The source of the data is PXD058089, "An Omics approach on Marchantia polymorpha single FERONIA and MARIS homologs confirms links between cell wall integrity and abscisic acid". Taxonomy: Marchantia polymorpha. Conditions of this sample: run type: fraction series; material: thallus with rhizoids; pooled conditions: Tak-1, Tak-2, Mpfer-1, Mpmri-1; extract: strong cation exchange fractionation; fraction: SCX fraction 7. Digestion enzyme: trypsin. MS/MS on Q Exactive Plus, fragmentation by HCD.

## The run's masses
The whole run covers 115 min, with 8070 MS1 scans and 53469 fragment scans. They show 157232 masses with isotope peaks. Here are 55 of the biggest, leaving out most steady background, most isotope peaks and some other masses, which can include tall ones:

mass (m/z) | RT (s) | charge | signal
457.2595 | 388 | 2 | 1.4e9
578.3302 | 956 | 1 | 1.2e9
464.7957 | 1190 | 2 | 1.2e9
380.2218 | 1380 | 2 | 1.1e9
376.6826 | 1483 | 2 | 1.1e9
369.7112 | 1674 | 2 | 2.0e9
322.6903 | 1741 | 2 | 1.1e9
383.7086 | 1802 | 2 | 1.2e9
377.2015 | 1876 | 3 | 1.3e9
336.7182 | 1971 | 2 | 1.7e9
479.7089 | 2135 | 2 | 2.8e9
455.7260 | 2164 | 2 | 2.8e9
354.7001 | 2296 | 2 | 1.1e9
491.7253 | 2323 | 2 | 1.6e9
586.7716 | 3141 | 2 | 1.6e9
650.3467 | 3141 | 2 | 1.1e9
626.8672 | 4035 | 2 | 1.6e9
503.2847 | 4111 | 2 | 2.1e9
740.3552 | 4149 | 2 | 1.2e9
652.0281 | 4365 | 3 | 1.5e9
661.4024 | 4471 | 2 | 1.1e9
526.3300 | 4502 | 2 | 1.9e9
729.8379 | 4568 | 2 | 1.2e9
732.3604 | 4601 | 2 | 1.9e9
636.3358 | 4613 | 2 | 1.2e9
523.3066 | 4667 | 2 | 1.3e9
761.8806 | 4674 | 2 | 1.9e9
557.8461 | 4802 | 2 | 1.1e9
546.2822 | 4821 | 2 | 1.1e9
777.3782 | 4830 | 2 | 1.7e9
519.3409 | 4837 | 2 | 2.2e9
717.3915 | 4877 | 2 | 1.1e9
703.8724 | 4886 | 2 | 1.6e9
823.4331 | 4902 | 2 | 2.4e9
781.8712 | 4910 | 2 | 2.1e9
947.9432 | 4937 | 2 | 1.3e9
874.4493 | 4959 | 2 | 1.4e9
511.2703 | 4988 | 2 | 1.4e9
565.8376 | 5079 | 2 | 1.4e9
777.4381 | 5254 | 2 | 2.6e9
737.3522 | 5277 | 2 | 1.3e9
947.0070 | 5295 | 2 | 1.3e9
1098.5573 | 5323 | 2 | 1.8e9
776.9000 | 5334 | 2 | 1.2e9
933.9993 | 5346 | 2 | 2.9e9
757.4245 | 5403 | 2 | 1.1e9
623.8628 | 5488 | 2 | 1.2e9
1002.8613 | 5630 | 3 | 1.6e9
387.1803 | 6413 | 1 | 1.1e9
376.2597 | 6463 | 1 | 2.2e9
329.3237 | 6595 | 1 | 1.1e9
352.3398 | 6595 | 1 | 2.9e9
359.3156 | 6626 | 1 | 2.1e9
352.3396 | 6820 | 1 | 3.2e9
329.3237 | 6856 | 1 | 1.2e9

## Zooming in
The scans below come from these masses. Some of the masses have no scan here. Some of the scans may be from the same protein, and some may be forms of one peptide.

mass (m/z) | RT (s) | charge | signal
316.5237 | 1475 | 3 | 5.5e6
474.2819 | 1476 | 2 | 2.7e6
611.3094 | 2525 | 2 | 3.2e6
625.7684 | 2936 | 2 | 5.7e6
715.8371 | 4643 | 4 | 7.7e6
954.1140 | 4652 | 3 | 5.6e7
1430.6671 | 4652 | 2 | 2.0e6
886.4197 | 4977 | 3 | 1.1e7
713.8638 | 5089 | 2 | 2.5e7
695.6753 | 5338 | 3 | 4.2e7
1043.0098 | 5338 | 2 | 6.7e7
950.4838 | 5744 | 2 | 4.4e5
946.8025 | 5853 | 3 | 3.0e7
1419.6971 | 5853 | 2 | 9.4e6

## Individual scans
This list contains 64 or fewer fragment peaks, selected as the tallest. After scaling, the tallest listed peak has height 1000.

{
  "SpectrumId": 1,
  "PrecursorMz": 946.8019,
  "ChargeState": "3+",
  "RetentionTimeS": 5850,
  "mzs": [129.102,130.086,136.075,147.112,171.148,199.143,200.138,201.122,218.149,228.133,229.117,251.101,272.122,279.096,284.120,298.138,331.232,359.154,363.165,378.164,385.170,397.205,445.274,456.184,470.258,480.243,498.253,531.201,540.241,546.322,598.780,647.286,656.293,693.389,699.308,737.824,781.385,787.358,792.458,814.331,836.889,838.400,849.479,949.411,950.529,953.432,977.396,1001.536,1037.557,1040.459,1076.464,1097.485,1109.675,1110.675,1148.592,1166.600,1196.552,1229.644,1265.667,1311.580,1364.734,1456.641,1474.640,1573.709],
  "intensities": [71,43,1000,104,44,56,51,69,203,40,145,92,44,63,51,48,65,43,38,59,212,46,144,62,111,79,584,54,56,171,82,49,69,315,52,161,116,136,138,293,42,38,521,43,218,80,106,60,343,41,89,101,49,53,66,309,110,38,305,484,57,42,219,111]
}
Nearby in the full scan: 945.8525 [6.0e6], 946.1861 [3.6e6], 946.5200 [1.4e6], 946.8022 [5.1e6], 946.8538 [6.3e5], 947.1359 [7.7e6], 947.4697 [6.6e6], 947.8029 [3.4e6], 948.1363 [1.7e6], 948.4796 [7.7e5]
Rank 1: TPADIPWGDSGVDYVVESTGVFTNIAK (95%)
From: a variant or close relative of Glyceraldehyde-3-phosphate dehydrogenase (AXG93_4666s1030, A0A176W3A2)
Matched peaks: 129.102 = y1-H2O, 130.086 = y1-NH3, 136.075 = Imm-Y, 147.112 = y1, 171.148 = internal-VV-CO, 199.143 = internal-VV, 200.138 = y2-H2O, 201.122 = y2-NH3, 218.149 = y2, 228.133 = internal-NI, 229.117 = internal-DI, 251.101 = internal-DY-CO, 272.122 = internal-GVD, 279.096 = internal-DY, 284.120 = internal-PAD, 331.232 = y3, 359.154 = internal-DSGV, 363.165 = internal-FTN, 378.164 = internal-VDY, 385.170 = b4, 397.205 = internal-PADI, 445.274 = y4, 456.184 = internal-PWGD, 470.258 = a5, 480.243 = b5-H2O, 498.253 = b5, 546.322 = y5, 693.389 = y6, 781.385 = b7, 792.458 = y7, 838.400 = b8, 849.479 = y8, 950.529 = y9, 953.432 = b9, 1037.557 = y10, 1040.459 = b10, 1097.485 = b11, 1148.592 = y11-H2O, 1166.600 = y11, 1196.552 = b12, 1265.667 = y12, 1311.580 = b13, 1364.734 = y13, 1456.641 = b14-H2O, 1474.640 = b14, 1573.709 = b15

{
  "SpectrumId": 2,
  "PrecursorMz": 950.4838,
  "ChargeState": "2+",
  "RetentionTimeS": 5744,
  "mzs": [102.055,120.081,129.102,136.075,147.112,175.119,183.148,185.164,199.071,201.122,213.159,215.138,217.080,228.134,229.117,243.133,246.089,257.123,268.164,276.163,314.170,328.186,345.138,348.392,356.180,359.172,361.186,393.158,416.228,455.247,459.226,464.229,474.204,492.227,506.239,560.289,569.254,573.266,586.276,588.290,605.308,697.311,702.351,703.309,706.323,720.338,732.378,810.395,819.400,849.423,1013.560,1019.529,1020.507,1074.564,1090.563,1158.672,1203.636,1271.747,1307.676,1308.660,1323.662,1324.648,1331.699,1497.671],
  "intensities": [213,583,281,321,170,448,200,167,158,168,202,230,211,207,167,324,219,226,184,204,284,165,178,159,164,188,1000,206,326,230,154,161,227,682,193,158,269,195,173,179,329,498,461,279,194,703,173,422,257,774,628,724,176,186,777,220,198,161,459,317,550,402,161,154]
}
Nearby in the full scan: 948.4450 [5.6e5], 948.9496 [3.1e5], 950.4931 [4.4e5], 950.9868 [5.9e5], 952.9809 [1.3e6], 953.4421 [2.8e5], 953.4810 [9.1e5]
Rank 1: [Gln->pyro-Glu]-QLSEQQIAGIFGEAGNVR (90%)
From: RRM domain-containing protein (AXG93_961s1360, A0A176VRX0)
Matched peaks: 102.055 = Imm-E, 120.081 = Imm-F, 175.119 = y1, 345.138 = internal-SEQ, 569.254 = b5, 697.311 = b6, 702.351 = y7, 810.395 = b7, 849.423 = y8, 1019.529 = y10, 1090.563 = y11, 1203.636 = y12, 1331.699 = y13

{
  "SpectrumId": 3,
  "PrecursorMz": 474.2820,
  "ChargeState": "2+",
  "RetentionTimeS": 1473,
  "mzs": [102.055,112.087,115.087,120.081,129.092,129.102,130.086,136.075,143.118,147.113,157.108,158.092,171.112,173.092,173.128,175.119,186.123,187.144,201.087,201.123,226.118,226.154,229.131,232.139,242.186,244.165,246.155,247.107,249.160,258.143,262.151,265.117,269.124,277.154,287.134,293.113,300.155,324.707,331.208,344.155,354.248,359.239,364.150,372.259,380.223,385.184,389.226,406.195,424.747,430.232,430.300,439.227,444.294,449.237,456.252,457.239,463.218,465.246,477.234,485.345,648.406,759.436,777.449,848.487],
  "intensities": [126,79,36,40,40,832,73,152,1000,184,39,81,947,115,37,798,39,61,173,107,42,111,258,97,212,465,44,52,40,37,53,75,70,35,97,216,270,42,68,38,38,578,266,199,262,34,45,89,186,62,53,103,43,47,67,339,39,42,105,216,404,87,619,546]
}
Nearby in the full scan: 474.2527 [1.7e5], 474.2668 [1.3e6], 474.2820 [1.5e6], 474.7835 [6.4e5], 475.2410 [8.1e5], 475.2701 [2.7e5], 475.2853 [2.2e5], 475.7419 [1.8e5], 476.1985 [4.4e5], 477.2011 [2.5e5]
Rank 1: VAEYLKPK (99%)
From: Metallo-beta-lactamase domain-containing protein (AXG93_4542s1120, A0A176W220)
Matched peaks: 102.055 = Imm-E, 129.102 = y1-H2O, 130.086 = y1-NH3, 136.075 = Imm-Y, 143.118 = a2, 147.113 = y1, 171.112 = b2, 173.092 = internal-AE-CO, 201.087 = internal-AE, 226.154 = y2-H2O, 242.186 = internal-LK, 244.165 = y2, 249.160 = internal-YL-CO, 265.117 = internal-EY-CO, 277.154 = internal-YL, 293.113 = internal-EY, 300.155 = b3, 324.707 = y5++, 354.248 = y3-H2O, 364.150 = internal-AEY, 372.259 = y3, 380.223 = y6-H2O++, 389.226 = y6++, 406.195 = internal-EYL, 424.747 = y7++, 463.218 = b4, 477.234 = internal-AEYL, 485.345 = y4, 648.406 = y5, 759.436 = y6-H2O, 777.449 = y6, 848.487 = y7

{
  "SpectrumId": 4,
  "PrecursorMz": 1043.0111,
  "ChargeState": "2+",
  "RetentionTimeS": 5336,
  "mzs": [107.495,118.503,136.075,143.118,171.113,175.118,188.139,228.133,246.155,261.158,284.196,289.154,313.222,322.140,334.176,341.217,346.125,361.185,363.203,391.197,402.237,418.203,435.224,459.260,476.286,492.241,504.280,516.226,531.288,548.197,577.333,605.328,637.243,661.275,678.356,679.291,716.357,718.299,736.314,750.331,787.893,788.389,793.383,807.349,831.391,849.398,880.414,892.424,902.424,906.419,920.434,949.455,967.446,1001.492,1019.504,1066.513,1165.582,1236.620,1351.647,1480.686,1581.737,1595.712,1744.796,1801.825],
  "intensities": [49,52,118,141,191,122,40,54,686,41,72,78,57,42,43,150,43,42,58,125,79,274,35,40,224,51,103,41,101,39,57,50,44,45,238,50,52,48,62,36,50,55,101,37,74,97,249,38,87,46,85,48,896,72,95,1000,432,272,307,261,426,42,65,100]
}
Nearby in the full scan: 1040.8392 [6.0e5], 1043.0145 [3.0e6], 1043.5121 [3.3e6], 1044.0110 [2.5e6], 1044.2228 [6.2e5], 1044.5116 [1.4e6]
Rank 1: GILGYTEDAVVSSDFIGDAR (99%)
From: a variant or close relative of Glyceraldehyde-3-phosphate dehydrogenase (AXG93_4666s1030, A0A176W3A2)
Matched peaks: 136.075 = Imm-Y, 143.118 = a2, 171.113 = b2, 175.118 = y1, 246.155 = y2, 261.158 = internal-FI, 284.196 = b3, 313.222 = a4, 322.140 = internal-GYT, 334.176 = internal-LGY, 341.217 = b4, 346.125 = internal-TED, 361.185 = y3, 418.203 = y4, 435.224 = internal-LGYT, 476.286 = a5, 504.280 = b5, 531.288 = y5, 577.333 = a6, 605.328 = b6, 678.356 = y6, 716.357 = b7-H2O, 793.383 = y7, 831.391 = b8-H2O, 849.398 = b8, 880.414 = y8, 902.424 = b9-H2O, 920.434 = b9, 967.446 = y9, 1001.492 = b10-H2O, 1019.504 = b10, 1066.513 = y10, 1165.582 = y11, 1236.620 = y12, 1351.647 = y13, 1480.686 = y14, 1581.737 = y15, 1744.796 = y16, 1801.825 = y17

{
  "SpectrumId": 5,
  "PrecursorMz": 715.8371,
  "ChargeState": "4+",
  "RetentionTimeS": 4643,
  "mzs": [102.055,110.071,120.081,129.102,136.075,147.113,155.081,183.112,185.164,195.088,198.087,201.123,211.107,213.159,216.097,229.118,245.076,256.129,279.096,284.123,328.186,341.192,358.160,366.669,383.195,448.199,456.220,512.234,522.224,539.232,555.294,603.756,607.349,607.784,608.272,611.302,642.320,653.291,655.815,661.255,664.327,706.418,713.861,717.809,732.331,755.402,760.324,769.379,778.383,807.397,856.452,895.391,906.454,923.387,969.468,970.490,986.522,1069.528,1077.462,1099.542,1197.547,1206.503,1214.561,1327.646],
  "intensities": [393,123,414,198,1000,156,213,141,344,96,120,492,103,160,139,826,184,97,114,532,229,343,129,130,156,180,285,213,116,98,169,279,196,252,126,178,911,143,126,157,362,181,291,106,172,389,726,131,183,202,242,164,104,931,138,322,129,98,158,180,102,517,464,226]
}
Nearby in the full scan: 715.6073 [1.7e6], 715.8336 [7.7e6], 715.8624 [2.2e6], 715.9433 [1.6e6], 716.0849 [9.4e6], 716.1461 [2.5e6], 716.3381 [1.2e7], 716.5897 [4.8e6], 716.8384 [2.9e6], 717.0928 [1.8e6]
Rank 1: YDSTHGVYPGEVEVIDENTLSVDGHK (99%)
From: a variant or close relative of Glyceraldehyde-3-phosphate dehydrogenase (AXG93_4666s1030, A0A176W3A2)
Matched peaks: 102.055 = Imm-E, 110.071 = Imm-H, 129.102 = y1-H2O, 136.075 = Imm-Y, 147.113 = y1, 155.081 = internal-PG, 183.112 = internal-LS-H2O, 185.164 = internal-VI-CO, 195.088 = internal-HG, 198.087 = internal-NT-H2O, 201.123 = internal-LS, 211.107 = internal-EV-H2O, 213.159 = internal-VI, 216.097 = internal-NT, 229.118 = internal-EV, 245.076 = internal-DE, 279.096 = b2, 284.123 = internal-PGE, 328.186 = internal-VEV, 341.192 = y3, 358.160 = internal-EVE, 383.195 = internal-PGEV, 456.220 = y4, 512.234 = internal-PGEVE, 539.232 = b10++, 603.756 = b11++, 607.784 = y11++, 611.302 = internal-PGEVEV, 642.320 = y6, 653.291 = b12++, 655.815 = y12-NH3++, 661.255 = b6, 664.327 = y12++, 713.861 = y13++, 717.809 = b13++, 732.331 = a7, 755.402 = y7, 760.324 = b7, 769.379 = y14-H2O++, 778.383 = y14++, 856.452 = y8, 895.391 = a8, 923.387 = b8, 969.468 = y18++, 970.490 = y9, 1077.462 = b10, 1099.542 = y10, 1197.547 = y11-NH3, 1206.503 = b11, 1214.561 = y11, 1327.646 = y12

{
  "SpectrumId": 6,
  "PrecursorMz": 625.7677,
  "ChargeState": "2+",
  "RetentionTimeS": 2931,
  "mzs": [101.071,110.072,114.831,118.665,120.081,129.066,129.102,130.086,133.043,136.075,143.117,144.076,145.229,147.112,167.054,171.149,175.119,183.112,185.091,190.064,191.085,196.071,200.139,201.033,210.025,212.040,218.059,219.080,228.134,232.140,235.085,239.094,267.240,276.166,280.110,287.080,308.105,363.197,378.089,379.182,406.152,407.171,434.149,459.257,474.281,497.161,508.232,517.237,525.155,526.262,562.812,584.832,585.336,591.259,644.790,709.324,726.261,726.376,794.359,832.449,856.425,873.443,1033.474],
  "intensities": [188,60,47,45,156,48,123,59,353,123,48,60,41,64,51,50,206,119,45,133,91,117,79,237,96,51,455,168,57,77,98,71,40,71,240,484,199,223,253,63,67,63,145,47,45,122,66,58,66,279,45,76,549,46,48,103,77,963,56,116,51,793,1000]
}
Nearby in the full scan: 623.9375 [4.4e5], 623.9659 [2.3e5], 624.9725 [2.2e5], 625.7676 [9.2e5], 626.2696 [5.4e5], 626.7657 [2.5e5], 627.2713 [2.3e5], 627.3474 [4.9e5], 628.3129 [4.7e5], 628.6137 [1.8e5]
Rank 1: GC[Carbamidomethyl]C[Carbamidomethyl]FVTYSTR (99%)
From: RRM domain-containing protein (AXG93_961s1360, A0A176VRX0)
Matched peaks: 120.081 = Imm-F, 133.043 = Imm-C(cam), 136.075 = Imm-Y, 175.119 = y1, 190.064 = a2, 218.059 = b2, 276.166 = y2, 280.110 = internal-C[Carbamidomethyl]F-CO, 308.105 = internal-C[Carbamidomethyl]F, 363.197 = y3, 378.089 = b3, 407.171 = internal-C[Carbamidomethyl]FV, 497.161 = a4, 508.232 = y8-H2O++, 517.237 = y8++, 525.155 = b4, 526.262 = y4, 726.376 = y6, 856.425 = y7-NH3, 873.443 = y7, 1033.474 = y8

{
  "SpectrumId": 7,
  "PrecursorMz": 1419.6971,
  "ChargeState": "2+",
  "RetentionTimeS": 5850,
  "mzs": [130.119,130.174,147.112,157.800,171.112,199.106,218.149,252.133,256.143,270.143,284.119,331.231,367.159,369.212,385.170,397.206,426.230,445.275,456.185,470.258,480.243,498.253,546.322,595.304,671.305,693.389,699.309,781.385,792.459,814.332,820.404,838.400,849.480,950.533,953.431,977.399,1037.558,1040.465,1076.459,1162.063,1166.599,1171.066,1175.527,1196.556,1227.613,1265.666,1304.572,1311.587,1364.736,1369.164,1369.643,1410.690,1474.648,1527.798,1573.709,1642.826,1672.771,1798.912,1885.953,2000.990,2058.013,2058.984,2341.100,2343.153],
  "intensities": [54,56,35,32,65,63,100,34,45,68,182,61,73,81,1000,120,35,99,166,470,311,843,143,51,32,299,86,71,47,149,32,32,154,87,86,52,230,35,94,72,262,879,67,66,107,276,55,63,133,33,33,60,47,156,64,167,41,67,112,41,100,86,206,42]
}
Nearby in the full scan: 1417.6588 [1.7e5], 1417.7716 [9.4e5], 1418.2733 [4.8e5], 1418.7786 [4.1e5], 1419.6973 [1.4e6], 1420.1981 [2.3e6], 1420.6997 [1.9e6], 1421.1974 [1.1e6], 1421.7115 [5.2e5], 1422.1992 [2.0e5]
The same neutral mass as scan 1, at another charge and at about the same time. Shared peaks include scan 1's y6, y7, y8, y9, y10, y11, y12 and y13.
Rank 1: TPADIPWGDSGVDYVVESTGVFTNIAK (99%)
From: a variant or close relative of Glyceraldehyde-3-phosphate dehydrogenase (AXG93_4666s1030, A0A176W3A2)
Matched peaks: 147.112 = y1, 171.112 = a2, 199.106 = b2, 218.149 = y2, 252.133 = b3-H2O, 270.143 = b3, 331.231 = y3, 367.159 = b4-H2O, 385.170 = b4, 397.206 = internal-PADI, 445.275 = y4, 456.185 = internal-PWGD, 470.258 = a5, 480.243 = b5-H2O, 498.253 = b5, 546.322 = y5, 595.304 = b6, 693.389 = y6, 781.385 = b7, 792.459 = y7, 838.400 = b8, 849.480 = y8, 950.533 = y9, 953.431 = b9, 1037.558 = y10, 1040.465 = b10, 1162.063 = y22-H2O++, 1166.599 = y11, 1171.066 = y22++, 1196.556 = b12, 1227.613 = y23++, 1265.666 = y12, 1311.587 = b13, 1364.736 = y13, 1369.164 = y26++, 1410.690 = parent-H2O++, 1474.648 = b14, 1527.798 = y14, 1573.709 = b15, 1642.826 = y15, 1672.771 = b16, 1798.912 = y17, 1885.953 = y18

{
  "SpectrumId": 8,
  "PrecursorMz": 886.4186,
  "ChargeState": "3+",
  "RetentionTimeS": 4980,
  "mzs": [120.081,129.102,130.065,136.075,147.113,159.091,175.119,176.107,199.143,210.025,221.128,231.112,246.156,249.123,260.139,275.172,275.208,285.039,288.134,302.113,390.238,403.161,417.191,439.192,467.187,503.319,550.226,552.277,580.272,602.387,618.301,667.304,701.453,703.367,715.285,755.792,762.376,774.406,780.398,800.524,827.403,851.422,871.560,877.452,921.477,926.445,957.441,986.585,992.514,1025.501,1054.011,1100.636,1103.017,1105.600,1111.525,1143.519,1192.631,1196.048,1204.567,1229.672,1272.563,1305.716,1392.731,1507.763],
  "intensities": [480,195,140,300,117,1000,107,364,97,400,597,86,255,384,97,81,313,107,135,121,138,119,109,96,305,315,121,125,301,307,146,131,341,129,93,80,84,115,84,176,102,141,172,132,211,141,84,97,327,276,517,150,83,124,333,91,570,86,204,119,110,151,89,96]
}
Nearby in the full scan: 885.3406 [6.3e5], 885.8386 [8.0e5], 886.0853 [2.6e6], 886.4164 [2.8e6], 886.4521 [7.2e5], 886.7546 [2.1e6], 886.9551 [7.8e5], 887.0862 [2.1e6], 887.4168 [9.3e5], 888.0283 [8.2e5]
Rank 1: FTWDGPTSQEDYENDAVVVLDKK at M+1 (99%)
From: Hyaluronan/mRNA-binding protein domain-containing protein (Mp_5g20590, A0AAF6BKG1)
Matched peaks: 120.081 = Imm-F, 129.102 = y1-H2O, 136.075 = Imm-Y, 147.113 = y1, 159.091 = Imm-W, 199.143 = internal-VV, 221.128 = a2, 231.112 = b2-H2O, 249.123 = b2, 260.139 = internal-TW-CO, 275.208 = y2, 288.134 = internal-TW, 302.113 = internal-WD, 390.238 = y3, 403.161 = internal-TWD, 417.191 = b3-H2O, 503.319 = y4, 550.226 = b4, 602.387 = y5, 701.453 = y6, 800.524 = y7, 871.560 = y8, 926.445 = y16++, 986.585 = y9, 1025.501 = y18++, 1054.011 = y19++, 1100.636 = y10, 1103.017 = y20-NH3++, 1111.525 = y20++, 1196.048 = y21-NH3++, 1204.567 = y21++, 1229.672 = y11, 1392.731 = y12, 1507.763 = y13

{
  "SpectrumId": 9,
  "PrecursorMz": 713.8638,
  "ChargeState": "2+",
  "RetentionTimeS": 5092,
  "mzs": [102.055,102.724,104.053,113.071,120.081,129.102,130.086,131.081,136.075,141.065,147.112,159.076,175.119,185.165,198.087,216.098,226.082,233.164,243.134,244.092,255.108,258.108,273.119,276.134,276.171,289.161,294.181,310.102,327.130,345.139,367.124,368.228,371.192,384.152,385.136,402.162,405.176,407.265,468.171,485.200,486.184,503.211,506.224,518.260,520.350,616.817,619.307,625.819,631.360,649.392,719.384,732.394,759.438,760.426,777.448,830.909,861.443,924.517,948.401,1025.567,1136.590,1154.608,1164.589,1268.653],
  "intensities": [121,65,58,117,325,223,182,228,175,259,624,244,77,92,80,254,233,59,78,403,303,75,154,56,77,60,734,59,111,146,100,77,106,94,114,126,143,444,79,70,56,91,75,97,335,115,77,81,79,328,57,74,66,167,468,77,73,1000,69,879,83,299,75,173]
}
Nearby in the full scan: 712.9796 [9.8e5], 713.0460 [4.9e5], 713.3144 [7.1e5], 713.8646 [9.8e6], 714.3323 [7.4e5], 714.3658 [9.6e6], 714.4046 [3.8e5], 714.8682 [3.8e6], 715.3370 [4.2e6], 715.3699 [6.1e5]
Rank 1: GTNETFQELLFK (99%)
From: Metallo-beta-lactamase domain-containing protein (AXG93_4542s1120, A0A176W220)
Matched peaks: 102.055 = Imm-E, 120.081 = Imm-F, 129.102 = y1-H2O, 130.086 = y1-NH3, 131.081 = a2, 141.065 = b2-H2O, 147.112 = y1, 159.076 = b2, 198.087 = internal-TN-H2O, 216.098 = internal-TN, 226.082 = internal-NE-H2O, 243.134 = internal-EL, 244.092 = internal-NE, 255.108 = b3-H2O, 258.108 = internal-QE, 273.119 = b3, 276.134 = internal-FQ, 276.171 = y2-H2O, 294.181 = y2, 327.130 = internal-TNE-H2O, 345.139 = internal-TNE, 371.192 = internal-QEL, 384.152 = b4-H2O, 385.136 = b4-NH3, 402.162 = b4, 405.176 = internal-FQE, 407.265 = y3, 485.200 = b5-H2O, 486.184 = b5-NH3, 503.211 = b5, 506.224 = internal-ETFQ, 518.260 = internal-FQEL, 520.350 = y4, 625.819 = y10-H2O++, 649.392 = y5, 759.438 = y6-H2O, 760.426 = y6-NH3, 777.448 = y6, 924.517 = y7, 1025.567 = y8, 1136.590 = y9-H2O, 1154.608 = y9, 1268.653 = y10

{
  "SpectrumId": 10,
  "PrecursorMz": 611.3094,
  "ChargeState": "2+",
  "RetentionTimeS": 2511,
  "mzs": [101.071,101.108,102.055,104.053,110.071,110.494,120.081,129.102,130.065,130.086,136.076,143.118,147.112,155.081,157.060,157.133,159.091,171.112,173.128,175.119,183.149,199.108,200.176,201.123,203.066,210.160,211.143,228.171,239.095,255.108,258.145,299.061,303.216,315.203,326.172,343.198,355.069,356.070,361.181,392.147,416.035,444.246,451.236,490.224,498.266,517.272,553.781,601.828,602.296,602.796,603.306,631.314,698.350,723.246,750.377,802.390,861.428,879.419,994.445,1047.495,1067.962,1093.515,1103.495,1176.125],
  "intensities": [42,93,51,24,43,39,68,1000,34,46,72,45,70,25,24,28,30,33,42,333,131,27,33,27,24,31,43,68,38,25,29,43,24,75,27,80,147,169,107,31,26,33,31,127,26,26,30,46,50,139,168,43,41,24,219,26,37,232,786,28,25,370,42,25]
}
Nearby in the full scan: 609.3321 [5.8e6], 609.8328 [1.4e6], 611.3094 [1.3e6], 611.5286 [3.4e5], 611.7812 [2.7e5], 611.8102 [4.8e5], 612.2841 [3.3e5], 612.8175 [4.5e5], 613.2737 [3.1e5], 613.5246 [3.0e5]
Rank 1: KVDEFIEADR (99%)
From: Peroxidase (Mp_6g18300, A0AAF6BTB8)
Matched peaks: 101.108 = a1, 102.055 = Imm-E, 120.081 = Imm-F, 175.119 = y1, 200.176 = a2, 210.160 = b2-H2O, 211.143 = b2-NH3, 228.171 = b2, 315.203 = a3, 326.172 = b3-NH3, 343.198 = b3, 361.181 = y3, 392.147 = internal-DEF, 490.224 = y4, 602.296 = parent-H2O++, 602.796 = parent-NH3++, 603.306 = y5, 750.377 = y6, 861.428 = b7, 879.419 = y7, 994.445 = y8, 1047.495 = b9, 1093.515 = y9

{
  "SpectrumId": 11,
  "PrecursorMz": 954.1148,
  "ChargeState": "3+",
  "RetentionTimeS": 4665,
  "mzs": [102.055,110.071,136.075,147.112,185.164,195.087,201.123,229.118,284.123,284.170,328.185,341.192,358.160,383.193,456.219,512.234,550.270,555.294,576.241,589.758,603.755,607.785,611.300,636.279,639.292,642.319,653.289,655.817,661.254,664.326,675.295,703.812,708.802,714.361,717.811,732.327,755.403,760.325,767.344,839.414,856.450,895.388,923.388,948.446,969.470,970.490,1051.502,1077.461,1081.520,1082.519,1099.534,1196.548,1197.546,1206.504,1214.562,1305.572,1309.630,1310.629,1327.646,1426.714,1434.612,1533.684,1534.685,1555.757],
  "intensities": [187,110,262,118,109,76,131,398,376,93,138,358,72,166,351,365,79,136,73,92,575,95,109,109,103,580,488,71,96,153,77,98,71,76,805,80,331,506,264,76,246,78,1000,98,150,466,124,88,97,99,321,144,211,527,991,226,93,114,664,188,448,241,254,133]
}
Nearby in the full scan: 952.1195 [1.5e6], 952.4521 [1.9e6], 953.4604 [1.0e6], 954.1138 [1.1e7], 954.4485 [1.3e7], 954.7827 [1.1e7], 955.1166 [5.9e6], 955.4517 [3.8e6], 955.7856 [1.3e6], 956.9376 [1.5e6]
The same neutral mass as scan 5, in a different charge state and at about the same time. Shared peaks include that scan's y8, y9, y10, y11, y11++, y12, y12++ and y18++.
Rank 1: YDSTHGVYPGEVEVIDENTLSVDGHK (99%)
From: a variant or close relative of Glyceraldehyde-3-phosphate dehydrogenase (AXG93_4666s1030, A0A176W3A2)
Matched peaks: 102.055 = Imm-E, 110.071 = Imm-H, 136.075 = Imm-Y, 147.112 = y1, 195.087 = internal-HG, 201.123 = internal-LS, 229.118 = internal-EV, 284.123 = internal-PGE, 284.170 = y2, 328.185 = internal-VEV, 341.192 = y3, 358.160 = internal-EVE, 383.193 = internal-PGEV, 456.219 = y4, 512.234 = internal-PGEVE, 550.270 = y10++, 603.755 = b11++, 607.785 = y11++, 611.300 = internal-PGEVEV, 642.319 = y6, 653.289 = b12++, 655.817 = y12-NH3++, 661.254 = b6, 664.326 = y12++, 708.802 = b13-H2O++, 717.811 = b13++, 732.327 = a7, 755.403 = y7, 760.325 = b7, 767.344 = b14++, 856.450 = y8, 895.388 = a8, 923.388 = b8, 969.470 = y18++, 970.490 = y9, 1077.461 = b10, 1081.520 = y10-H2O, 1082.519 = y10-H2O iso1, 1099.534 = y10, 1196.548 = y11-H2O, 1197.546 = y11-NH3, 1206.504 = b11, 1214.562 = y11, 1305.572 = b12, 1309.630 = y12-H2O, 1310.629 = y12-NH3, 1327.646 = y12, 1426.714 = y13, 1434.612 = b13, 1533.684 = b14, 1534.685 = b14 iso1, 1555.757 = y14

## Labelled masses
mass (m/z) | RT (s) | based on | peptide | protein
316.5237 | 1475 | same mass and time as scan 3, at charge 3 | VAEYLKPK | Metallo-beta-lactamase domain-containing protein (A0A176W220)
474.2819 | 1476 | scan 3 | VAEYLKPK | Metallo-beta-lactamase domain-containing protein (A0A176W220)
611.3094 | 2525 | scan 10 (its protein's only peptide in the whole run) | KVDEFIEADR | Peroxidase (A0AAF6BTB8) (rests on one peptide)
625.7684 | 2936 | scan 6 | GC[Carbamidomethyl]C[Carbamidomethyl]FVTYSTR | RRM domain-containing protein (A0A176VRX0)
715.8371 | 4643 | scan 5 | YDSTHGVYPGEVEVIDENTLSVDGHK | a variant or close relative of Glyceraldehyde-3-phosphate dehydrogenase (A0A176W3A2)
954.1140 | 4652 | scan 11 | YDSTHGVYPGEVEVIDENTLSVDGHK | a variant or close relative of Glyceraldehyde-3-phosphate dehydrogenase (A0A176W3A2)
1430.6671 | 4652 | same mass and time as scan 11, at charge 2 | YDSTHGVYPGEVEVIDENTLSVDGHK | a variant or close relative of Glyceraldehyde-3-phosphate dehydrogenase (A0A176W3A2)
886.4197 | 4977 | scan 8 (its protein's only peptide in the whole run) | FTWDGPTSQEDYENDAVVVLDKK at M+1 | Hyaluronan/mRNA-binding protein domain-containing protein (A0AAF6BKG1) (rests on one peptide)
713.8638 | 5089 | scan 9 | GTNETFQELLFK | Metallo-beta-lactamase domain-containing protein (A0A176W220)
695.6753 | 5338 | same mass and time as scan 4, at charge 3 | GILGYTEDAVVSSDFIGDAR | a variant or close relative of Glyceraldehyde-3-phosphate dehydrogenase (A0A176W3A2)
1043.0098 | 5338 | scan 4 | GILGYTEDAVVSSDFIGDAR | a variant or close relative of Glyceraldehyde-3-phosphate dehydrogenase (A0A176W3A2)
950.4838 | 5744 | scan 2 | [Gln->pyro-Glu]-QLSEQQIAGIFGEAGNVR | RRM domain-containing protein (A0A176VRX0)
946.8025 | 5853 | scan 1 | TPADIPWGDSGVDYVVESTGVFTNIAK | a variant or close relative of Glyceraldehyde-3-phosphate dehydrogenase (A0A176W3A2)
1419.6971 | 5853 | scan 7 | TPADIPWGDSGVDYVVESTGVFTNIAK | a variant or close relative of Glyceraldehyde-3-phosphate dehydrogenase (A0A176W3A2)

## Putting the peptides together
- Scans 1, 4, 5, 7 and 11: 3 peptides of Glyceraldehyde-3-phosphate dehydrogenase (AXG93_4666s1030, A0A176W3A2) or of its close relatives.
- Scans 2 and 6: 2 peptides of RRM domain-containing protein (AXG93_961s1360, A0A176VRX0). These scans cover residues 34-51 and 66-75 of its 450 residues.
- Scans 3 and 9: 2 peptides of Metallo-beta-lactamase domain-containing protein (AXG93_4542s1120, A0A176W220). These scans cover residues 303-310 and 334-345 of its 367 residues.